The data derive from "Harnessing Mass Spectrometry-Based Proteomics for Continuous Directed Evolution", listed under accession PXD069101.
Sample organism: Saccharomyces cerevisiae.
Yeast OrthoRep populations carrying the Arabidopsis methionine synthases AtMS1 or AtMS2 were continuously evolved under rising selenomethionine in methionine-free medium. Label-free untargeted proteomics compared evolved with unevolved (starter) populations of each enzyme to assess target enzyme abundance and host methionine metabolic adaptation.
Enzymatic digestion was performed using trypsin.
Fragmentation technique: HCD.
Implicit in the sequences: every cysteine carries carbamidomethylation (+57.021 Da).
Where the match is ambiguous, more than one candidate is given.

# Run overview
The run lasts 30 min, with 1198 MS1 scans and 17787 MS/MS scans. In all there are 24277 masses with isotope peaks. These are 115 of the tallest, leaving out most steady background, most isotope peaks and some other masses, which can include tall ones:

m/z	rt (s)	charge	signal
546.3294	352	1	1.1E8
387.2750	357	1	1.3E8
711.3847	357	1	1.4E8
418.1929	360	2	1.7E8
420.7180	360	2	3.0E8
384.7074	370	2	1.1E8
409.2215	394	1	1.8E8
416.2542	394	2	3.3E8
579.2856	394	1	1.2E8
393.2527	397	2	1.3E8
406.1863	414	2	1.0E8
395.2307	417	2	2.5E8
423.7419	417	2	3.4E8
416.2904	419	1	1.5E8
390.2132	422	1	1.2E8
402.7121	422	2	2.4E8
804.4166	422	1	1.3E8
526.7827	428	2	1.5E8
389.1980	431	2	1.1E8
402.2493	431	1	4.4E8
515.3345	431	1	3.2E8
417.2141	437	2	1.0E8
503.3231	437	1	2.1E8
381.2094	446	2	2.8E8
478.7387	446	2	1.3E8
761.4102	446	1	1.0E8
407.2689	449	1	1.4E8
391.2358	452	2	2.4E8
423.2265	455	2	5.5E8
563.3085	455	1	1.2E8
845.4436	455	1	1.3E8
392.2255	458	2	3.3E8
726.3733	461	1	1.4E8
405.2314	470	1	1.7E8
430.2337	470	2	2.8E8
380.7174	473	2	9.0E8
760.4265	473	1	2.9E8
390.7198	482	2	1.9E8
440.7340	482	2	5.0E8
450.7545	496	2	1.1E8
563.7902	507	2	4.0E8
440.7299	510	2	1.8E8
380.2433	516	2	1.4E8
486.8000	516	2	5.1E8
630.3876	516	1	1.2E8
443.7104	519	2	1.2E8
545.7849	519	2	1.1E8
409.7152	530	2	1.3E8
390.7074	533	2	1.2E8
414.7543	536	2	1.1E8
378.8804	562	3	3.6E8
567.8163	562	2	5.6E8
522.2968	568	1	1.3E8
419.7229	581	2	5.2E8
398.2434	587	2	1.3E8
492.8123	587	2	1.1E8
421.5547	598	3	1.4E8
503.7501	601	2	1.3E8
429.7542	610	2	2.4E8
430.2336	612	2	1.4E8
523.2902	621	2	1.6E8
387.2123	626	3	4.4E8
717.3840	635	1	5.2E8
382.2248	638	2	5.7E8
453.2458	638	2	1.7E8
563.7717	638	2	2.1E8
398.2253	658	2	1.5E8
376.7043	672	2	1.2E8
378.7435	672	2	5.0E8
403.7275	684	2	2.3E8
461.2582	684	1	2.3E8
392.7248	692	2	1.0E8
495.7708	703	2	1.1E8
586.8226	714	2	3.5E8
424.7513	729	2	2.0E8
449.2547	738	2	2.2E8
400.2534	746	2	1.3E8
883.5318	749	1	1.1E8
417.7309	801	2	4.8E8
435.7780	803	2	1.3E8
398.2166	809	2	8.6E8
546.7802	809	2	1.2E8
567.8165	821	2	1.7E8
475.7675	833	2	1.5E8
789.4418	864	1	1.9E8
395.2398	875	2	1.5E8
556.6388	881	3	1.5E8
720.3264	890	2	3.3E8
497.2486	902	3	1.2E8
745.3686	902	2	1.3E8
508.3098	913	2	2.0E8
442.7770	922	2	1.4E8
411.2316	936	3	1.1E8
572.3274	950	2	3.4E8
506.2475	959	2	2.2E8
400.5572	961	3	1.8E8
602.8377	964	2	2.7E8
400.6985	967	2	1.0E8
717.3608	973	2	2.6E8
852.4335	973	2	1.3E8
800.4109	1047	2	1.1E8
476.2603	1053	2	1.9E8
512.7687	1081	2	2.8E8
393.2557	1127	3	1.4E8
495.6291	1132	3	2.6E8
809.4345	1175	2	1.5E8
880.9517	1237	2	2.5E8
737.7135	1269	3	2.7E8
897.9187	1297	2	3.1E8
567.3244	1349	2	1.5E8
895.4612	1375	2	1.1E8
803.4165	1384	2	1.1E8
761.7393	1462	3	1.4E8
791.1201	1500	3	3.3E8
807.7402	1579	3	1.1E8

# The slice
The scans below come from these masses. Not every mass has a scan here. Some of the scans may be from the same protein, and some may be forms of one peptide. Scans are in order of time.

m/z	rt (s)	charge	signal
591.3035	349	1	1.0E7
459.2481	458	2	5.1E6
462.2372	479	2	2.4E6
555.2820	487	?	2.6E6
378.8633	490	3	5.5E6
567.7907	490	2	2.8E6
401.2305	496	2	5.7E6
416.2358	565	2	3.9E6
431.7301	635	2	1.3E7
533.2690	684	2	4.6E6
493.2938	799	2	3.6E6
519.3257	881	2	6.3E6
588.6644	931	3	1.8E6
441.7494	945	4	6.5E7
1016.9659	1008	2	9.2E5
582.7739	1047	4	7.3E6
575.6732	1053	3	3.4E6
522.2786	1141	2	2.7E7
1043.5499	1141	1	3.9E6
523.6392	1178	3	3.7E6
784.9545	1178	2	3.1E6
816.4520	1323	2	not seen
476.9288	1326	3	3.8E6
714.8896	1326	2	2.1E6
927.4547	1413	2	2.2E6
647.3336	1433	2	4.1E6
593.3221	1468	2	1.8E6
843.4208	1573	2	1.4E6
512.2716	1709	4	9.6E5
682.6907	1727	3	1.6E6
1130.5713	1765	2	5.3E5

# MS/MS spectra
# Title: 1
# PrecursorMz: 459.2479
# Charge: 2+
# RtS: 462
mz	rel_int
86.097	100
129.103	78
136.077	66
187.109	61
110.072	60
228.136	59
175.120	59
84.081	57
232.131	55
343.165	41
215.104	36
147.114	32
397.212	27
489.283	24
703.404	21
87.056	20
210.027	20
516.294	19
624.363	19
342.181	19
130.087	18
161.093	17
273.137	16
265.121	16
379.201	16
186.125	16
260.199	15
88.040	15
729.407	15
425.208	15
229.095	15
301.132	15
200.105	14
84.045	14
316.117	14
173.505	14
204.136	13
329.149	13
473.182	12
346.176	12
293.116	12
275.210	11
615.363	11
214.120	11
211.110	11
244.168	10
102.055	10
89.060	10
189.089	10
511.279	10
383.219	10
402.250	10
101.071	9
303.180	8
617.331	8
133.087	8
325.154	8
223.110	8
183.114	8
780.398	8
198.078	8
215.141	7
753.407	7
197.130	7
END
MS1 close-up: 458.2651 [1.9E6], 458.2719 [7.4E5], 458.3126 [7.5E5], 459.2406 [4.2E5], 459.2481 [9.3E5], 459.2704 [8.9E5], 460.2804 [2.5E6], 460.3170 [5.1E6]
Proposed sequence: TSNVNNLR [high]
Ions assigned: 175.12 is y(1), 402.25 is y(3), 516.29 is y(4), 615.36 is y(5), 729.41 is y(6), 189.09 is b(2), 161.09 is a(2), 86.10 is imm(L/I), 87.06 is imm(N)

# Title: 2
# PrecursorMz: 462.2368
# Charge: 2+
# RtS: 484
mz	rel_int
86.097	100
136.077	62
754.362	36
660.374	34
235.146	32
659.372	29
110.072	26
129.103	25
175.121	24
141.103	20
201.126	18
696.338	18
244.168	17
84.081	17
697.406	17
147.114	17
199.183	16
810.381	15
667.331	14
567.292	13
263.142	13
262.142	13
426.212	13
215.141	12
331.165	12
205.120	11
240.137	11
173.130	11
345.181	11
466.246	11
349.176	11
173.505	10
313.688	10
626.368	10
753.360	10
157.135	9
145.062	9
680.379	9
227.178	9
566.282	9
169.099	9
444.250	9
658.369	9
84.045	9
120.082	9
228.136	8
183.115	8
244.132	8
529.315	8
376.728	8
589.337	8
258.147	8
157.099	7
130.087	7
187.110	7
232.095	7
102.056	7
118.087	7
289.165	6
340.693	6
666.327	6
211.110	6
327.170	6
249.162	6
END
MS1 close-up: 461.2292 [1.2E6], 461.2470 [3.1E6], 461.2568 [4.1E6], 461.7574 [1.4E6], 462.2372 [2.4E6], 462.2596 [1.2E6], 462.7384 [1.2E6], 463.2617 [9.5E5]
Proposed sequence: LNETYQR [high]
Ions assigned: 175.12 is y(1), 466.25 is y(3), 567.29 is y(4), 696.34 is y(5), 810.38 is y(6), 228.14 is b(2), 211.11 is b(2)-NH3, 84.05 is imm(E-H2O), 86.10 is imm(L/I), 102.06 is imm(E), 136.08 is imm(Y)

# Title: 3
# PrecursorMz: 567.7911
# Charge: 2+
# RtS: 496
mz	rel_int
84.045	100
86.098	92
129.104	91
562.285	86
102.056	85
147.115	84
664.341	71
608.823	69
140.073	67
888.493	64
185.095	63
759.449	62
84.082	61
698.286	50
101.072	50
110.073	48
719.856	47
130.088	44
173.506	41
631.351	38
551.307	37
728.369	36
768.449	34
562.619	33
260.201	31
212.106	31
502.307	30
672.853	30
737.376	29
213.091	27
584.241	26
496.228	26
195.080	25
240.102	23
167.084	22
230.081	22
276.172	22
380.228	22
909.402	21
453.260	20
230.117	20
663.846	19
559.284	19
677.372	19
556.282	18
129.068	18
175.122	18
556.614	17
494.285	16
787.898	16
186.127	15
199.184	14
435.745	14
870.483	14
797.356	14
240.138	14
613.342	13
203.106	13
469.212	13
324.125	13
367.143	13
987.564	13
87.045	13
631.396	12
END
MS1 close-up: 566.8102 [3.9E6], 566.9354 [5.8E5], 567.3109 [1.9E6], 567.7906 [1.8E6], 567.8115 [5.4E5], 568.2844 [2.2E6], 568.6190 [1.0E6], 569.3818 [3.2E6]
Proposed sequence: DNHHLLETR [fairly high]
Ions assigned: 175.12 is y(1), 276.17 is y(2), 768.45 is y(6), 453.26 is y(7)²⁺, 230.08 is b(2), 367.14 is b(3), 559.28 is p-NH3²⁺, 84.05 is imm(E-H2O), 86.10 is imm(L/I), 102.06 is imm(E), 110.07 is imm(H)

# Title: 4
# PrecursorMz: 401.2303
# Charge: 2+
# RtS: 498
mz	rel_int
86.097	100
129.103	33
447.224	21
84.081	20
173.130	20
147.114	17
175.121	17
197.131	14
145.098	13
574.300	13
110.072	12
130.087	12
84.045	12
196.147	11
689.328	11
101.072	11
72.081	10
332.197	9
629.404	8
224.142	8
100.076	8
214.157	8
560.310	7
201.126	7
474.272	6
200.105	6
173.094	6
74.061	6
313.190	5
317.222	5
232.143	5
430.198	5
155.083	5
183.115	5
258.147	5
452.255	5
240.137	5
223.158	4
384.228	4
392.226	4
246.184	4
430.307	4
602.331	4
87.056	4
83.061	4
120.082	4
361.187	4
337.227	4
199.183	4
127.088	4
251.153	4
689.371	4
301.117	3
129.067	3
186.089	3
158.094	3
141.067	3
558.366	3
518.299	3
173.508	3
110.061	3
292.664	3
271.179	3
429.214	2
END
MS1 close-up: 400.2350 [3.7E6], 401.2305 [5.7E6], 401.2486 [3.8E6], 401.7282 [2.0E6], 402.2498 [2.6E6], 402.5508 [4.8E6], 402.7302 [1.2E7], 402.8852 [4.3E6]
Proposed sequence: QILGNEK [fairly high]
Ions assigned: 147.11 is y(1), 447.22 is y(4), 560.31 is y(5), 129.10 is y(1)-H2O, 130.09 is y(1)-NH3, 258.15 is y(2)-H2O, 429.21 is y(4)-H2O, 430.20 is y(4)-NH3, 224.14 is b(2)-H2O, 337.23 is b(3)-H2O, 101.07 is a(1), 214.16 is a(2), 392.23 is p-H2O²⁺, 84.05 is imm(E-H2O), 84.08 is imm(K-NH3), 86.10 is imm(L/I), 87.06 is imm(N)

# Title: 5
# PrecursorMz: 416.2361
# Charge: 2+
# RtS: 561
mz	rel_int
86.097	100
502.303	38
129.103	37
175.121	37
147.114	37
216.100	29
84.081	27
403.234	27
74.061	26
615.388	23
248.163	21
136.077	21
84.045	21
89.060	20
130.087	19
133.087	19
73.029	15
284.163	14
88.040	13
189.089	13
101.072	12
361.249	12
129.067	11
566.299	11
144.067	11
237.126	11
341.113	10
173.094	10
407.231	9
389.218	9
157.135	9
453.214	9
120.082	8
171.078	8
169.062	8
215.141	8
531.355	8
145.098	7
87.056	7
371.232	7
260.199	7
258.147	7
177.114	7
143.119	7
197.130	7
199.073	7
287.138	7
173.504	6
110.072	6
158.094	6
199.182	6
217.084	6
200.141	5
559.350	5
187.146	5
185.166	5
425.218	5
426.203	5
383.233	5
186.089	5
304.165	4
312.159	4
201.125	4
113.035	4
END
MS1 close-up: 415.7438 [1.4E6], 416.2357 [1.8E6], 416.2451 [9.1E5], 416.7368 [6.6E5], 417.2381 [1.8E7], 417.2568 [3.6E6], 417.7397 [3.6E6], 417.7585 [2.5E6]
Proposed sequence: QGDGLLTK [high]
Ions assigned: 147.11 is y(1), 248.16 is y(2), 361.25 is y(3), 531.36 is y(5), 186.09 is b(2), 129.10 is y(1)-H2O, 130.09 is y(1)-NH3, 169.06 is b(2)-NH3, 341.11 is b(4)-NH3, 453.21 is b(5)-H2O, 566.30 is b(6)-H2O, 101.07 is a(1), 158.09 is a(2), 407.23 is p-H2O²⁺, 74.06 is imm(T), 84.05 is imm(Q-NH3), 84.08 is imm(K-NH3), 86.10 is imm(L/I), 88.04 is imm(D)

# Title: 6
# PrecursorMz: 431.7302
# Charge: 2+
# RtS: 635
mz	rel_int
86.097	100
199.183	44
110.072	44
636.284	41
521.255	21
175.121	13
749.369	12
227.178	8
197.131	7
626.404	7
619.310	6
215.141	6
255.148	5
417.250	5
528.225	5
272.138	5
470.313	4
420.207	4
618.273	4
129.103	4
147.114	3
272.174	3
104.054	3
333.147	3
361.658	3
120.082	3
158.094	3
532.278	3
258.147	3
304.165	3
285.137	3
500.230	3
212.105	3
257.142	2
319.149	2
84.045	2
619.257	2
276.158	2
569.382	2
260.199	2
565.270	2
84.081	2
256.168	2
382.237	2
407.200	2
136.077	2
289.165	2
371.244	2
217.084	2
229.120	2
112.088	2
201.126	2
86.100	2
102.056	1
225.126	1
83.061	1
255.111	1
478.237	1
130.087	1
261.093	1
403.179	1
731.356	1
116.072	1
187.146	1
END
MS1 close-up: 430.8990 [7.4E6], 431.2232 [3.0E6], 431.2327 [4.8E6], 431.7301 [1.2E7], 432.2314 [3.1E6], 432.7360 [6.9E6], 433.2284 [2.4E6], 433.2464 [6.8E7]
Proposed sequence: LLDTMNR [high]
Ions assigned: 175.12 is y(1), 289.17 is y(2), 420.21 is y(3), 521.26 is y(4), 636.28 is y(5), 749.37 is y(6), 227.18 is b(2), 158.09 is y(1)-NH3, 272.14 is y(2)-NH3, 403.18 is y(3)-NH3, 618.27 is y(5)-H2O, 619.26 is y(5)-NH3, 731.36 is y(6)-H2O, 199.18 is a(2), 201.13 is internal-LD-CO, 217.08 is internal-DT, 229.12 is internal-LD, 86.10 is imm(L/I), 104.05 is imm(M), 112.09 is imm(R-NH3)

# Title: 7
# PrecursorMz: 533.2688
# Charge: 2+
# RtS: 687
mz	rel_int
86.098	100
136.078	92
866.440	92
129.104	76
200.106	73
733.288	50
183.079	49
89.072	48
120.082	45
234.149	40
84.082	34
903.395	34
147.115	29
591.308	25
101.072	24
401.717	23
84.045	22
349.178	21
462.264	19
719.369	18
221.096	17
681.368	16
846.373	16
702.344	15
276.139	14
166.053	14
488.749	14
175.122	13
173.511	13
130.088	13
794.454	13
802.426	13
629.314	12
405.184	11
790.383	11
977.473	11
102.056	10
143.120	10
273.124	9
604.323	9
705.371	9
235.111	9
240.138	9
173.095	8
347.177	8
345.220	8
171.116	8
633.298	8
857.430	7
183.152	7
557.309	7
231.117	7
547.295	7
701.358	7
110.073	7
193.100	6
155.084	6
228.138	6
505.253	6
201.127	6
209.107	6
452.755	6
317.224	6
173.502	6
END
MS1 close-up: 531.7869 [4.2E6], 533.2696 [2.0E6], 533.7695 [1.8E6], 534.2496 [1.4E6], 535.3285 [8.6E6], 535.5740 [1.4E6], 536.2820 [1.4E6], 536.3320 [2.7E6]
Proposed sequence: AQFQELDSK [high]
Ions assigned: 147.12 is y(1), 234.15 is y(2), 349.18 is y(3), 462.26 is y(4), 591.31 is y(5), 719.37 is y(6), 866.44 is y(7), 200.11 is b(2), 347.18 is b(3), 129.10 is y(1)-H2O, 130.09 is y(1)-NH3, 701.36 is y(6)-H2O, 702.34 is y(6)-NH3, 977.47 is y(8)-NH3, 488.75 is y(8)-H2O²⁺, 183.08 is b(2)-NH3, 276.14 is internal-QF, 405.18 is internal-FQE, 84.05 is imm(E-H2O), 84.08 is imm(K-NH3), 86.10 is imm(L/I), 101.07 is imm(Q), 102.06 is imm(E), 120.08 is imm(F)

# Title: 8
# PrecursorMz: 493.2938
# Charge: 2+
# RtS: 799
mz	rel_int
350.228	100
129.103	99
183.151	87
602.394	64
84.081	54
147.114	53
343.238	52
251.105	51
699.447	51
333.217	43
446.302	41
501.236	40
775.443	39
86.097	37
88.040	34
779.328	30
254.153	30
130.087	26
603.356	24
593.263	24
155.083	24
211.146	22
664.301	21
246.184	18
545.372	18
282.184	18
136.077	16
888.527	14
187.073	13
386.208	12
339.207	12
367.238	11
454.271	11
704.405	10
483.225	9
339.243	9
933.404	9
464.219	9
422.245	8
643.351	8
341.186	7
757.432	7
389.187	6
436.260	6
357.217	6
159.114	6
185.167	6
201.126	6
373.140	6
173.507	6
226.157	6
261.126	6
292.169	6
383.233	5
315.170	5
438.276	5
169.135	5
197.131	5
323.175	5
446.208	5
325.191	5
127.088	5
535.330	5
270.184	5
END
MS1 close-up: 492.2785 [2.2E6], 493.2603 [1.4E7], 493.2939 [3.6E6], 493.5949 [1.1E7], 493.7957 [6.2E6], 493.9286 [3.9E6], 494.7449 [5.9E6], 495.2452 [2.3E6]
Proposed sequence: PIATPYPVK [high]
Ions assigned: 147.11 is y(1), 246.18 is y(2), 343.24 is y(3), 603.36 is y(5), 704.41 is y(6), 775.44 is y(7), 888.53 is y(8), 211.15 is b(2), 282.18 is b(3), 383.23 is b(4), 643.35 is b(6), 129.10 is y(1)-H2O, 130.09 is y(1)-NH3, 757.43 is y(7)-H2O, 183.15 is a(2), 84.08 is imm(K-NH3), 86.10 is imm(L/I), 136.08 is imm(Y)

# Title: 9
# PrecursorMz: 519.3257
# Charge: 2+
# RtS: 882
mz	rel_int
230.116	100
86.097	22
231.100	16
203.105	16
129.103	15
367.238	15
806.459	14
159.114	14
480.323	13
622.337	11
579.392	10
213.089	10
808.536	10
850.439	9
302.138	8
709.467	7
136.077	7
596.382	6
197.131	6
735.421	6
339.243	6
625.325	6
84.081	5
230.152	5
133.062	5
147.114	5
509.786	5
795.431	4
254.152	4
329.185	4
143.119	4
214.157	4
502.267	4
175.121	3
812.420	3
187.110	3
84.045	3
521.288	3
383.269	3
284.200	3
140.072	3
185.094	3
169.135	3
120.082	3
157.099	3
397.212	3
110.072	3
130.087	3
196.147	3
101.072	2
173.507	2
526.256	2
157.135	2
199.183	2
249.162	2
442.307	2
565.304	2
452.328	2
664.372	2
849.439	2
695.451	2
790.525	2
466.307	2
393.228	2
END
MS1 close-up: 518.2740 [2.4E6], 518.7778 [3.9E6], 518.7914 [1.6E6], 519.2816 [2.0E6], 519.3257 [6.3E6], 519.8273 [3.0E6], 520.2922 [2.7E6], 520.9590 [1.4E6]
Proposed sequence: TKPVGIIVPN [high]
Ions assigned: 133.06 is y(1), 230.12 is y(2), 329.19 is y(3), 230.15 is b(2), 596.38 is b(6), 709.47 is b(7), 808.54 is b(8), 213.09 is y(2)-NH3, 790.53 is b(8)-H2O, 254.15 is internal-PVG, 284.20 is internal-GII, 367.24 is internal-PVGI, 383.27 is internal-VGII, 480.32 is internal-PVGII, 579.39 is internal-PVGIIV, 84.08 is imm(K-NH3), 86.10 is imm(L/I)

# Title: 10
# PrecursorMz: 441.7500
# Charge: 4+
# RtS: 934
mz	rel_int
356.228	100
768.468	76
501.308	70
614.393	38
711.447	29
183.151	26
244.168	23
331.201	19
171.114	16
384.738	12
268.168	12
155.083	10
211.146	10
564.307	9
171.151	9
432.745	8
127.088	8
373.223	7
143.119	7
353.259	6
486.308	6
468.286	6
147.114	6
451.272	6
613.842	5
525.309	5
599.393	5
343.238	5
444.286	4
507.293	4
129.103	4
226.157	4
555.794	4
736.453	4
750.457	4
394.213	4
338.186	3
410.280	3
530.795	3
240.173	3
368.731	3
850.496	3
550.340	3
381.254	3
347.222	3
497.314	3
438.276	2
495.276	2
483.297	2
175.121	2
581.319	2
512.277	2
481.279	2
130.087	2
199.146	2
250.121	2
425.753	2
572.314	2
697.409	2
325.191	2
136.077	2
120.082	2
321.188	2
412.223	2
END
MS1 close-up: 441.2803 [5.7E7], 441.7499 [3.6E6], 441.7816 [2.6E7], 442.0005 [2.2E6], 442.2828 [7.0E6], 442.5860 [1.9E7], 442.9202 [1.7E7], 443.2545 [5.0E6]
Proposed sequence: PGSMHLRPIATPYPVK [low]
Ions assigned: 147.11 is y(1), 343.24 is y(3), 155.08 is b(2), 495.28 is b(9)²⁺, 530.80 is b(10)²⁺, 581.32 is b(11)²⁺, 129.10 is y(1)-H2O, 130.09 is y(1)-NH3, 572.31 is b(11)-H2O²⁺, 127.09 is a(2), 136.08 is imm(Y)

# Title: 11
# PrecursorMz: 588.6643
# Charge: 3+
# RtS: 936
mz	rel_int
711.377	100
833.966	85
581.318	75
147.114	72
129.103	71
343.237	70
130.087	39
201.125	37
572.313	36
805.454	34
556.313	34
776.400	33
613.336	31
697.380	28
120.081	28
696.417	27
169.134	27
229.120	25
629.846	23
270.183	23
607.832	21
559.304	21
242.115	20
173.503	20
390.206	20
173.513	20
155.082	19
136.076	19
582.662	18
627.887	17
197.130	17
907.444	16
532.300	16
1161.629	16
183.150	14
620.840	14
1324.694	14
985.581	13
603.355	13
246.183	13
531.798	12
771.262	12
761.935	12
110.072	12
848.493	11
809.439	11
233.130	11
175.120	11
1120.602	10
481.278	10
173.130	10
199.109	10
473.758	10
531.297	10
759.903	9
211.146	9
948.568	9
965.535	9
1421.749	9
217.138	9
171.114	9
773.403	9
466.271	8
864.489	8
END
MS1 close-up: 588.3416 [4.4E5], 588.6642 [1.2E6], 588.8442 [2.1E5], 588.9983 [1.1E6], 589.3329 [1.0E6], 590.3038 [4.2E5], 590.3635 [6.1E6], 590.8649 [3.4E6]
Relative to scan 8, this peptide measures about 778.40 Da heavier. The peaks in common include that scan's y(1), y(2), y(3) and y(5). Shifted by that mass: scan 8's b(4) to 1161.63 (b(11) here), b(6) to 1421.75 (b(13) here).
Proposed sequence: PGSMHLRPIATPYPVK [high]
Ions assigned: 147.11 is y(1), 246.18 is y(2), 343.24 is y(3), 603.36 is y(5), 985.58 is y(9), 627.89 is y(11)²⁺, 696.42 is y(12)²⁺, 761.94 is y(13)²⁺, 805.45 is y(14)²⁺, 833.97 is y(15)²⁺, 556.31 is y(15)³⁺, 155.08 is b(2), 242.12 is b(3), 390.21 is b(7)²⁺, 1161.63 is b(11), 581.32 is b(11)²⁺, 629.85 is b(12)²⁺, 1421.75 is b(13), 711.38 is b(13)²⁺, 759.90 is b(14)²⁺, 809.44 is b(15)²⁺, 129.10 is y(1)-H2O, 130.09 is y(1)-NH3, 572.31 is b(11)-H2O²⁺, 620.84 is b(12)-H2O²⁺, 582.66 is p-H2O³⁺, 169.13 is internal-PV-CO, 171.11 is internal-TP-CO, 183.15 is internal-PI-CO, 197.13 is internal-PV, 199.11 is internal-TP, 211.15 is internal-PI, 110.07 is imm(H), 136.08 is imm(Y)

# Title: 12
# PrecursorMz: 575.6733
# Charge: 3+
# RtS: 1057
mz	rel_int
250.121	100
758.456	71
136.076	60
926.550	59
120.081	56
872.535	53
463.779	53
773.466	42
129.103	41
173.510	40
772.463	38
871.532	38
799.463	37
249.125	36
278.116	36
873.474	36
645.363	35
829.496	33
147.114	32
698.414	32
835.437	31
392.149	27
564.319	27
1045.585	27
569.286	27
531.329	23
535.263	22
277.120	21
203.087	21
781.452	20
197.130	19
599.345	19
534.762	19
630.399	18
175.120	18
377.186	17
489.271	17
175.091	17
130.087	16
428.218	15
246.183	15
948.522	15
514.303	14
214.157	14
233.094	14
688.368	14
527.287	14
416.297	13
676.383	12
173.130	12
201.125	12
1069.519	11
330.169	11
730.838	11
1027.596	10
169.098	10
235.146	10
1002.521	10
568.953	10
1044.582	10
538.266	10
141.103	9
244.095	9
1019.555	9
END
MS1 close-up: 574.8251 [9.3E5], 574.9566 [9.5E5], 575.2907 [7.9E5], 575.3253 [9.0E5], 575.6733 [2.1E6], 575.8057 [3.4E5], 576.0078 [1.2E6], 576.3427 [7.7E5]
Proposed sequence: KLEDLVTPAGAVDLKR [high]
Ions assigned: 175.12 is y(1), 416.30 is y(3), 531.33 is y(4), 630.40 is y(5), 758.46 is y(7), 829.50 is y(8), 926.55 is y(9), 463.78 is y(9)²⁺, 1027.60 is y(10), 514.30 is y(10)²⁺, 599.35 is b(5), 698.41 is b(6), 799.46 is b(7), 781.45 is b(7)-H2O

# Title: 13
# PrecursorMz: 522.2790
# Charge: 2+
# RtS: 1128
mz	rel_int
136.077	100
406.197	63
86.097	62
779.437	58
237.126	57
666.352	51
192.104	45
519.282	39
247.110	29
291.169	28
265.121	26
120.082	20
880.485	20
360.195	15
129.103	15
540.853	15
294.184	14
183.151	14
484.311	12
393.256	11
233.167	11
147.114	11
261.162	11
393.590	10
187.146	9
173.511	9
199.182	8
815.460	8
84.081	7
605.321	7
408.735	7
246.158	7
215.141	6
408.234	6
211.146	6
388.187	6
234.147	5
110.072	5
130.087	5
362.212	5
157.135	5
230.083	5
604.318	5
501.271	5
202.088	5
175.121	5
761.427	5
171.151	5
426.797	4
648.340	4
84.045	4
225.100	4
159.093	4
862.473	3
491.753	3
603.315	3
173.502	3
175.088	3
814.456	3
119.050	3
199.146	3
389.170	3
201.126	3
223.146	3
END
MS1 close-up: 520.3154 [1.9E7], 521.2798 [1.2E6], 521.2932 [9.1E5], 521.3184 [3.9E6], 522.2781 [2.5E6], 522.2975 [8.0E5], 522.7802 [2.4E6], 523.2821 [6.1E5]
Proposed sequence: YTLFIN(+0.98)GSK [high]
Ions assigned: 147.11 is y(1), 234.15 is y(2), 291.17 is y(3), 406.20 is y(4), 519.28 is y(5), 666.35 is y(6), 779.44 is y(7), 880.49 is y(8), 265.12 is b(2), 129.10 is y(1)-H2O, 130.09 is y(1)-NH3, 388.19 is y(4)-H2O, 389.17 is y(4)-NH3, 501.27 is y(5)-H2O, 648.34 is y(6)-H2O, 761.43 is y(7)-H2O, 862.47 is y(8)-H2O, 247.11 is b(2)-H2O, 360.20 is b(3)-H2O, 237.13 is a(2), 187.15 is internal-TL-CO, 215.14 is internal-TL, 233.17 is internal-LF-CO, 261.16 is internal-LF, 362.21 is internal-TLF, 84.08 is imm(K-NH3), 86.10 is imm(L/I), 120.08 is imm(F), 136.08 is imm(Y)

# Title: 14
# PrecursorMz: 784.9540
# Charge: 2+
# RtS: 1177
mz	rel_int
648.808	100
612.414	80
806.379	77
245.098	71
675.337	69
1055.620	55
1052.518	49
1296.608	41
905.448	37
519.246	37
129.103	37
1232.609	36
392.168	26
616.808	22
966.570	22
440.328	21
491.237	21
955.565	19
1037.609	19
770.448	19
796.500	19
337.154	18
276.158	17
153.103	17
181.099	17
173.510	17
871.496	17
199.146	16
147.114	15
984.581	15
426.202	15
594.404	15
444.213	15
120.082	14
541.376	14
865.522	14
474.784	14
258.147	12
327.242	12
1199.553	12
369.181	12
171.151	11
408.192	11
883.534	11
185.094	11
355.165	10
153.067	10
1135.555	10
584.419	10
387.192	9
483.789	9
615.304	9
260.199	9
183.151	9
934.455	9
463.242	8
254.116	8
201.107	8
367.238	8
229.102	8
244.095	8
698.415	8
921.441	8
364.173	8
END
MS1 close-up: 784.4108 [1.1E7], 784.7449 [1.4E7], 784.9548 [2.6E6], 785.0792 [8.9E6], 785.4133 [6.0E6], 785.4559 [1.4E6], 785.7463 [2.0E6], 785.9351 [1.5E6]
Against scan 12, the neutral mass is about 156.10 Da lighter. Recurring here: that scan's b(6). Moved by the same mass: scan 12's y(3) to 260.20 (y(2) here), y(9) to 770.45 (y(8) here), y(10) to 871.50 (y(9) here).
Proposed sequence: KLEDLVTPAGAVDLK [fairly high]
Ions assigned: 147.11 is y(1), 260.20 is y(2), 770.45 is y(8), 871.50 is y(9), 698.42 is b(6), 129.10 is y(1)-H2O

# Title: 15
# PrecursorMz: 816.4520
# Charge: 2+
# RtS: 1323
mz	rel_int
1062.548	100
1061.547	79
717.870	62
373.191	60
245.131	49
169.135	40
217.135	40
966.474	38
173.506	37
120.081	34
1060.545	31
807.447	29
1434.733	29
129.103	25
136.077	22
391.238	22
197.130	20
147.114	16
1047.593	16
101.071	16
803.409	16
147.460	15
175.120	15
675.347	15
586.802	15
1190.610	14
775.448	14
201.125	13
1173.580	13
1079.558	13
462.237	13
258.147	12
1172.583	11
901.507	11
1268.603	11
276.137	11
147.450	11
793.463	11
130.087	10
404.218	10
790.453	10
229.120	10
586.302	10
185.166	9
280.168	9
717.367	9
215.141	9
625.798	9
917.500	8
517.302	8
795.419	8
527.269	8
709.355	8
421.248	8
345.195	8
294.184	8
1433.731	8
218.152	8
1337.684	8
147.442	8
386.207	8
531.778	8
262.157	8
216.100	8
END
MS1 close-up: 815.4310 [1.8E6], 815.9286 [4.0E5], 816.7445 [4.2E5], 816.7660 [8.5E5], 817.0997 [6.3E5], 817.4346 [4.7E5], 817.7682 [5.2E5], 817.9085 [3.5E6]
Proposed sequence: QPVIM(+15.99)SGLGTGLAPFK [fairly high]
Ions assigned: 147.11 is y(1), 294.18 is y(2), 391.24 is y(3), 790.45 is y(8), 1047.59 is y(11), 129.10 is y(1)-H2O, 130.09 is y(1)-NH3, 421.25 is b(4)-NH3, 101.07 is a(1), 807.45 is p-H2O²⁺, 120.08 is imm(F)

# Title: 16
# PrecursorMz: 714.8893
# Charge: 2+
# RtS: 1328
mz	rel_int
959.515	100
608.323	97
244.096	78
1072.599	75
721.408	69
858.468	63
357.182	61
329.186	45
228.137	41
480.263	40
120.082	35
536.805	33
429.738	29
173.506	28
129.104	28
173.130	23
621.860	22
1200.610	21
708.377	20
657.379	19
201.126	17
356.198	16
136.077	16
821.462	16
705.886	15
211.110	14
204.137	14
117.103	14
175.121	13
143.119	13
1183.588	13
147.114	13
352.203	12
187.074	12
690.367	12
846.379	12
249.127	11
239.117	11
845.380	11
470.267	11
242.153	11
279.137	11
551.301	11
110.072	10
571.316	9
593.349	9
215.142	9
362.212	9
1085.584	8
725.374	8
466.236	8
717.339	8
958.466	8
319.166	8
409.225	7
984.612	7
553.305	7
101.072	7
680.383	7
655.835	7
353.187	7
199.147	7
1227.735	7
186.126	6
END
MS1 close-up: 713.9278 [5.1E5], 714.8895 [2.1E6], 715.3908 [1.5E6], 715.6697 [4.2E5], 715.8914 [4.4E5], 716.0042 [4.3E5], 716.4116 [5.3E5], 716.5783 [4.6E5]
Proposed sequence: DAGIITHIGAAFSR [high]
Ions assigned: 175.12 is y(1), 409.23 is y(3), 480.26 is y(4), 551.30 is y(5), 608.32 is y(6), 721.41 is y(7), 858.47 is y(8), 429.74 is y(8)²⁺, 959.52 is y(9), 1072.60 is y(10), 536.81 is y(10)²⁺, 593.35 is y(11)²⁺, 621.86 is y(12)²⁺, 657.38 is y(13)²⁺, 187.07 is b(2), 244.10 is b(3), 357.18 is b(4), 470.27 is b(5), 571.32 is b(6), 708.38 is b(7), 821.46 is b(8), 352.20 is y(7)-H2O²⁺, 553.31 is b(6)-H2O, 690.37 is b(7)-H2O, 329.19 is a(4), 680.38 is a(7), 705.89 is p-H2O²⁺, 215.14 is internal-IT, 239.12 is internal-TH, 242.15 is internal-AGI, 110.07 is imm(H), 120.08 is imm(F)

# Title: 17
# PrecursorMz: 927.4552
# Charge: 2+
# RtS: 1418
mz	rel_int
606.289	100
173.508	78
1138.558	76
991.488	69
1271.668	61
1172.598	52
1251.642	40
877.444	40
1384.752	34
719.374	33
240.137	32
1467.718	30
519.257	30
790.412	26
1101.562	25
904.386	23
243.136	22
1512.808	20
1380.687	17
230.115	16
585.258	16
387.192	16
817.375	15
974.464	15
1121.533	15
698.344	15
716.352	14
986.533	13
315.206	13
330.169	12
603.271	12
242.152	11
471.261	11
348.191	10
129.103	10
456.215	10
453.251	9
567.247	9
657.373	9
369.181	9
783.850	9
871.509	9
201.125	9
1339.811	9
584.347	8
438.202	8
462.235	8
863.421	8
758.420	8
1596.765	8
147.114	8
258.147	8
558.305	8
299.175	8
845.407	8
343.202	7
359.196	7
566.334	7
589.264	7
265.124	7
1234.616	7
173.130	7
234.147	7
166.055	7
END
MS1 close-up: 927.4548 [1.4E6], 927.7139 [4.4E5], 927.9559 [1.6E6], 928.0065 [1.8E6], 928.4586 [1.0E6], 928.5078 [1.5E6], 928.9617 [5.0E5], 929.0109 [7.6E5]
Proposed sequence: GSLESELFNSAISGNNSK [high]
Ions assigned: 147.11 is y(1), 234.15 is y(2), 348.19 is y(3), 462.24 is y(4), 519.26 is y(5), 606.29 is y(6), 719.37 is y(7), 790.41 is y(8), 877.44 is y(9), 991.49 is y(10), 1138.56 is y(11), 1251.64 is y(12), 1380.69 is y(13), 1467.72 is y(14), 1596.77 is y(15), 258.15 is b(3), 387.19 is b(4), 603.27 is b(6), 716.35 is b(7), 863.42 is b(8), 129.10 is y(1)-H2O, 589.26 is y(6)-NH3, 974.46 is y(10)-NH3, 1121.53 is y(11)-NH3, 1234.62 is y(12)-NH3, 240.14 is b(3)-H2O, 369.18 is b(4)-H2O, 456.22 is b(5)-H2O, 585.26 is b(6)-H2O, 698.34 is b(7)-H2O, 845.41 is b(8)-H2O, 359.20 is a(4), 173.13 is internal-SL-CO, 201.13 is internal-SL, 243.14 is internal-LE, 330.17 is internal-SLE

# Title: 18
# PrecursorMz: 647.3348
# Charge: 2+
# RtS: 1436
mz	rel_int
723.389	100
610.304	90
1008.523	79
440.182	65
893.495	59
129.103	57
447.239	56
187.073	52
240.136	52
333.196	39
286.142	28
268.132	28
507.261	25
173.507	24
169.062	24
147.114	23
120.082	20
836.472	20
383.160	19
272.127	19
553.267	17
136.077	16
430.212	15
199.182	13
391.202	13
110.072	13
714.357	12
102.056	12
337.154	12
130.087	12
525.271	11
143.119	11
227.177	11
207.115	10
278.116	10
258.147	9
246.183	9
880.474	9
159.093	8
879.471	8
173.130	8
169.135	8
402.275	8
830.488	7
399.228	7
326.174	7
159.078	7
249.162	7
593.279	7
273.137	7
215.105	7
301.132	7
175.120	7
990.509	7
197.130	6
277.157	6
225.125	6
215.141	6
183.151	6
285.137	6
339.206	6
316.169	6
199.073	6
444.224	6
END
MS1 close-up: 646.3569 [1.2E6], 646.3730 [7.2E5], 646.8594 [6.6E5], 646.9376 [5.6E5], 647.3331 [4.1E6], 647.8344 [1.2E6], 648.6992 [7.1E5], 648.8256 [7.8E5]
Proposed sequence: EGVDGLLYNWK [high]
Ions assigned: 147.11 is y(1), 333.20 is y(2), 447.24 is y(3), 610.30 is y(4), 723.39 is y(5), 836.47 is y(6), 893.50 is y(7), 1008.52 is y(8), 187.07 is b(2), 286.14 is b(3), 129.10 is y(1)-H2O, 130.09 is y(1)-NH3, 316.17 is y(2)-NH3, 430.21 is y(3)-NH3, 593.28 is y(4)-NH3, 990.51 is y(8)-H2O, 169.06 is b(2)-H2O, 268.13 is b(3)-H2O, 383.16 is b(4)-H2O, 440.18 is b(5)-H2O, 553.27 is b(6)-H2O, 102.06 is a(1), 159.08 is a(2), 258.15 is a(3), 199.18 is internal-LL-CO, 215.11 is internal-VD, 227.18 is internal-LL, 249.16 is internal-LY-CO, 272.13 is internal-GVD, 273.14 is internal-NW-CO, 277.16 is internal-LY, 278.12 is internal-YN, 301.13 is internal-NW, 391.20 is internal-LYN, 399.23 is internal-DGLL, 136.08 is imm(Y), 159.09 is imm(W)

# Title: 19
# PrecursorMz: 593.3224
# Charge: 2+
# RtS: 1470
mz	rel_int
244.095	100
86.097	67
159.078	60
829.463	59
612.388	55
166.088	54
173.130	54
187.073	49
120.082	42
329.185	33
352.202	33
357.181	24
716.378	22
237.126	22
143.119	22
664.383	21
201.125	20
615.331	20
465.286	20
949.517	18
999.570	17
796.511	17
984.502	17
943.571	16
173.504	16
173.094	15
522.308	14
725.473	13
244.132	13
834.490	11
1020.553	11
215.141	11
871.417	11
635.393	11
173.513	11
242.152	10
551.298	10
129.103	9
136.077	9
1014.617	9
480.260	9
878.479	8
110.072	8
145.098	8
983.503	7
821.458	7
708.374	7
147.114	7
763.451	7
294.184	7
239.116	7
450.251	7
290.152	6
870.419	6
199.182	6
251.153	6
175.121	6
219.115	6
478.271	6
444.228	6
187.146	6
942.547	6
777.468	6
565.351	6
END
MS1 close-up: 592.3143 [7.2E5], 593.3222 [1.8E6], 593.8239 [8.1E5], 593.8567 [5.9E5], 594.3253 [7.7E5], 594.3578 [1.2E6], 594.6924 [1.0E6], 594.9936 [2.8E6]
Against scan 16, the neutral mass is about 243.13 Da lighter. The peaks in common include scan 16's b(2), b(3), b(4), b(7) and b(8). Shifted by that mass: scan 16's y(3) to 166.09 (y(1) here), y(4) to 237.13 (y(2) here), y(7) to 478.27 (y(5) here), y(8) to 615.33 (y(6) here), y(9) to 716.38 (y(7) here).
Proposed sequence: DAGIITHIGAAF [high]
Ions assigned: 166.09 is y(1), 237.13 is y(2), 478.27 is y(5), 615.33 is y(6), 716.38 is y(7), 829.46 is y(8), 942.55 is y(9), 999.57 is y(10), 187.07 is b(2), 244.10 is b(3), 357.18 is b(4), 708.37 is b(7), 821.46 is b(8), 878.48 is b(9), 949.52 is b(10), 1020.55 is b(11), 219.12 is y(2)-H2O, 290.15 is y(3)-H2O, 159.08 is a(2), 329.19 is a(4), 187.15 is internal-IT-CO, 215.14 is internal-IT, 239.12 is internal-TH, 242.15 is internal-AGI, 251.15 is internal-HI, 352.20 is internal-ITH, 465.29 is internal-IITH, 86.10 is imm(L/I), 110.07 is imm(H), 120.08 is imm(F)

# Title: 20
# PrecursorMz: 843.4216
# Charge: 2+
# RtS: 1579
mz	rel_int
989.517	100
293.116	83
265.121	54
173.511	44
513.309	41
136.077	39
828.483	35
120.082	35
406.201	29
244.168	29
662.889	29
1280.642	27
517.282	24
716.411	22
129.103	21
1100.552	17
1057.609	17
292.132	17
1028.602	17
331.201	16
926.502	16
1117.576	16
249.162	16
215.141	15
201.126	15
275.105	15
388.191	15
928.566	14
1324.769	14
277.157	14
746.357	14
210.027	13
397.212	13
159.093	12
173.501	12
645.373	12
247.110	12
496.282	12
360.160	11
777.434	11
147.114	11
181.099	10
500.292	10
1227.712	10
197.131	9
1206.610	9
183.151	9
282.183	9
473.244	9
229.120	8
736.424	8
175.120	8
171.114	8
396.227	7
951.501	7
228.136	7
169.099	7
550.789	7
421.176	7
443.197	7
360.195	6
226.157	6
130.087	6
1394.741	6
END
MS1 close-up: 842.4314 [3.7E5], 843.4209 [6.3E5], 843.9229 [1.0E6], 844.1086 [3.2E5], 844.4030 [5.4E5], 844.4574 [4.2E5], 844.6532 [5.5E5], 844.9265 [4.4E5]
Proposed sequence: EYIYQPDFIWSPK [high]
Ions assigned: 147.11 is y(1), 244.17 is y(2), 331.20 is y(3), 517.28 is y(4), 777.43 is y(6), 989.52 is y(8), 1117.58 is y(9), 1280.64 is y(10), 293.12 is b(2), 406.20 is b(3), 129.10 is y(1)-H2O, 130.09 is y(1)-NH3, 226.16 is y(2)-H2O, 1100.55 is y(9)-NH3, 275.11 is b(2)-H2O, 388.19 is b(3)-H2O, 265.12 is a(2), 249.16 is internal-YI-CO, 277.16 is internal-YI, 292.13 is internal-YQ, 360.16 is internal-PDF, 473.24 is internal-PDFI, 746.36 is internal-PDFIWS, 120.08 is imm(F), 136.08 is imm(Y), 159.09 is imm(W)

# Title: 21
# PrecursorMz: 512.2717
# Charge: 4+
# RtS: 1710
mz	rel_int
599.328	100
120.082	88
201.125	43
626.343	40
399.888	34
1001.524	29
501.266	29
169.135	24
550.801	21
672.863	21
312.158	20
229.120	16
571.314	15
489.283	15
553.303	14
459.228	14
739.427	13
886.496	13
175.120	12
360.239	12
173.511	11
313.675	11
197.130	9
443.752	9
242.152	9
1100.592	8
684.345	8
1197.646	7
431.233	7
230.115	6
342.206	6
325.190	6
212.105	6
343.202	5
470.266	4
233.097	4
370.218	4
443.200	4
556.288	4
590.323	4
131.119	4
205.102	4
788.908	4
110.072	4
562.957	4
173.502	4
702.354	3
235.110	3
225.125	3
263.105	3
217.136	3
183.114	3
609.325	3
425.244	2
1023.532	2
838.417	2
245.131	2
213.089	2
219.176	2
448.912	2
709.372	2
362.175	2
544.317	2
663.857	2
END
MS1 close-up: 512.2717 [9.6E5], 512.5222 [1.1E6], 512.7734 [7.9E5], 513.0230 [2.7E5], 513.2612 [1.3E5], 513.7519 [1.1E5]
Proposed sequence: DLLQTMFPVDFIHEGKR [high]
Ions assigned: 175.12 is y(1), 360.24 is y(3), 489.28 is y(4), 626.34 is y(5), 313.68 is y(5)²⁺, 739.43 is y(6), 370.22 is y(6)²⁺, 886.50 is y(7), 443.75 is y(7)²⁺, 1001.52 is y(8), 501.27 is y(8)²⁺, 1100.59 is y(9), 550.80 is y(9)²⁺, 1197.65 is y(10), 599.33 is y(10)²⁺, 399.89 is y(10)³⁺, 672.86 is y(11)²⁺, 448.91 is y(11)³⁺, 788.91 is y(13)²⁺, 229.12 is b(2), 342.21 is b(3), 470.27 is b(4), 571.31 is b(5), 702.35 is b(6), 590.32 is y(10)-H2O²⁺, 663.86 is y(11)-H2O²⁺, 553.30 is b(5)-H2O, 684.35 is b(6)-H2O, 201.13 is a(2), 1023.53 is p²⁺, 169.14 is internal-PV-CO, 197.13 is internal-PV, 205.10 is internal-TM-CO, 212.11 is internal-QT-H2O, 217.14 is internal-FP-CO, 230.12 is internal-QT, 233.10 is internal-TM, 235.11 is internal-DF-CO, 242.15 is internal-LQ, 245.13 is internal-FP, 263.11 is internal-DF, 312.16 is internal-PVD, 325.19 is internal-LQT-H2O, 343.20 is internal-LQT, 362.18 is internal-VDF, 459.23 is internal-FPVD, 709.37 is internal-PVDFIH, 110.07 is imm(H), 120.08 is imm(F)

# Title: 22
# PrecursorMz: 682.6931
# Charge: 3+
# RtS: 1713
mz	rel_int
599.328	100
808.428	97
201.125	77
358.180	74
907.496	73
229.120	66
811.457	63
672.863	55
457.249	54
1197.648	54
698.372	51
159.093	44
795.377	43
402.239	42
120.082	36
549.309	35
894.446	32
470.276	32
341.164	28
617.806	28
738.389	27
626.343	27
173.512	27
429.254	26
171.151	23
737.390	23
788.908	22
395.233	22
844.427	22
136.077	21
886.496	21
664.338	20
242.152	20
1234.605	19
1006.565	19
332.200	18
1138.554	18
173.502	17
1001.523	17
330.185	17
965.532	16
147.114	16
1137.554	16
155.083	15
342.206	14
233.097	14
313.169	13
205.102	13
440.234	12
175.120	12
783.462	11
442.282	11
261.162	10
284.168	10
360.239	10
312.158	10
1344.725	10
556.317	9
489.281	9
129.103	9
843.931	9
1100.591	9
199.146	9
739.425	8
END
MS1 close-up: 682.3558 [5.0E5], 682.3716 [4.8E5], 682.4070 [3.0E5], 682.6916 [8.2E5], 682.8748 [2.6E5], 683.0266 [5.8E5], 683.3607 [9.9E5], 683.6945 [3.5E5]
Same neutral mass as scan 21, at another charge and at about the same time. Recurring here: scan 21's y(6), y(7), y(8), y(9), y(10), y(10)²⁺, y(11)²⁺ and y(13)²⁺.
Proposed sequence: DLLQTMFPVDFIHEGKR [high]
Ions assigned: 175.12 is y(1), 360.24 is y(3), 489.28 is y(4), 626.34 is y(5), 739.43 is y(6), 886.50 is y(7), 1001.52 is y(8), 1100.59 is y(9), 1197.65 is y(10), 599.33 is y(10)²⁺, 1344.73 is y(11), 672.86 is y(11)²⁺, 738.39 is y(12)²⁺, 788.91 is y(13)²⁺, 229.12 is b(2), 342.21 is b(3), 843.93 is y(14)-H2O²⁺, 844.43 is y(14)-NH3²⁺, 201.13 is a(2), 312.16 is internal-PVD, 120.08 is imm(F)

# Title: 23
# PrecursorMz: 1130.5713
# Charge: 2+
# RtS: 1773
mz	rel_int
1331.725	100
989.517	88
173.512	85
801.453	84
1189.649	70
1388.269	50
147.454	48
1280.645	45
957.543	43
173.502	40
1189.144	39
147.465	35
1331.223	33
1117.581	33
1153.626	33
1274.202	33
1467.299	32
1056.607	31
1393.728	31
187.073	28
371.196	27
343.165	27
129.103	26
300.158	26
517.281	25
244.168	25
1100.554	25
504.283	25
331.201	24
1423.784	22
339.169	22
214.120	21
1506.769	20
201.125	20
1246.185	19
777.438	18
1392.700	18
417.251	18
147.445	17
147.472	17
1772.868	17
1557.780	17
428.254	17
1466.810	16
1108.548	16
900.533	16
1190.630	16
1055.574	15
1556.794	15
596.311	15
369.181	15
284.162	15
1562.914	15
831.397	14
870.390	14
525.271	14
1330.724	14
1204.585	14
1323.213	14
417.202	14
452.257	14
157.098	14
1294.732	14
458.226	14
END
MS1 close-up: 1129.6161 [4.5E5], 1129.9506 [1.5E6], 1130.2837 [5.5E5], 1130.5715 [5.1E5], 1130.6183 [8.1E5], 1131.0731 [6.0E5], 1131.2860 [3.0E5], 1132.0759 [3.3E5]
Relative to scan 20, the neutral mass is about 574.30 Da heavier. Recurring here: scan 20's y(2), y(3), y(4), y(6), y(8), y(9) and y(10).
Proposed sequence: TSISVSEYIYQPDFIWSPK [high]
Ions assigned: 244.17 is y(2), 331.20 is y(3), 517.28 is y(4), 777.44 is y(6), 989.52 is y(8), 1117.58 is y(9), 1280.65 is y(10), 1393.73 is y(11), 1556.79 is y(12), 1772.87 is y(14), 129.10 is y(1)-H2O, 1100.55 is y(9)-NH3, 284.16 is b(3)-H2O, 371.20 is b(4)-H2O

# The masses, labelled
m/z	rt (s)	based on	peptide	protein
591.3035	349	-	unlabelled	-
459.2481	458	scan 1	TSNVNNLR	GPH1
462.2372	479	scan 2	LNETYQR	PET10
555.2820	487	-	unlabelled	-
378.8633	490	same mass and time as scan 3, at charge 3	DNHHLLETR	MET10
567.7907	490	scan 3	DNHHLLETR	MET10
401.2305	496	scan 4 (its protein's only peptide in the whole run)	QILGNEK	CDC53 (rests on one peptide)
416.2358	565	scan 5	QGDGLLTK	RPN7
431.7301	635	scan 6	LLDTMNR	ACC1
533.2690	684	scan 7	AQFQELDSK	RPN9
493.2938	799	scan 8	PIATPYPVK	ACC1
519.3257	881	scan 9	TKPVGIIVPN	FAA1
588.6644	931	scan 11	PGSMHLRPIATPYPVK	ACC1
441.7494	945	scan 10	PGSMHLRPIATPYPVK (uncertain)	ACC1, if the peptide is right
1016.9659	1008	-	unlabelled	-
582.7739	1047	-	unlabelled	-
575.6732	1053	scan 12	KLEDLVTPAGAVDLKR	MET10
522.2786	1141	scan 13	YTLFIN(+0.98)GSK	ACC1
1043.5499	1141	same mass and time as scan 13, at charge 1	YTLFIN(+0.98)GSK	ACC1
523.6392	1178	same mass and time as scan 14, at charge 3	KLEDLVTPAGAVDLK	MET10
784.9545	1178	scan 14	KLEDLVTPAGAVDLK	MET10
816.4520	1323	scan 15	QPVIM(+15.99)SGLGTGLAPFK	MET10
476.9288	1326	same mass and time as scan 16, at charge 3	DAGIITHIGAAFSR	MET10
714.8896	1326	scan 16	DAGIITHIGAAFSR	MET10
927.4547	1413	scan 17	GSLESELFNSAISGNNSK	MET10
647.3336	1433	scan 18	EGVDGLLYNWK	PET10
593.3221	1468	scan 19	DAGIITHIGAAF	MET10
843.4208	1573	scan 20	EYIYQPDFIWSPK	MET10
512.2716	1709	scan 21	DLLQTMFPVDFIHEGKR	ACC1
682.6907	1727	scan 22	DLLQTMFPVDFIHEGKR	ACC1
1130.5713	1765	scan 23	TSISVSEYIYQPDFIWSPK	MET10

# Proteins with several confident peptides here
- Scans 2 and 18: 2 peptides of Protein PET10 (PET10, P36139). These scans cover residues 95-105 and 225-231 of its 283 residues.
- Scans 3, 12, 14, 15, 16, 17, 19, 20 and 23: 9 peptides of Sulfite reductase [NADPH] flavoprotein component (MET10, P39692). These scans cover residues 257-274, 331-349, 722-730, 766-781, 883-898 and 941-954 of its 1035 residues.
- Scans 6, 8, 11, 13, 21 and 22: 5 peptides of Acetyl-CoA carboxylase (ACC1, Q00955). These scans cover residues 613-629, 642-650, 1475-1490 and 2040-2046 of its 2233 residues. Scan 10 may belong here too.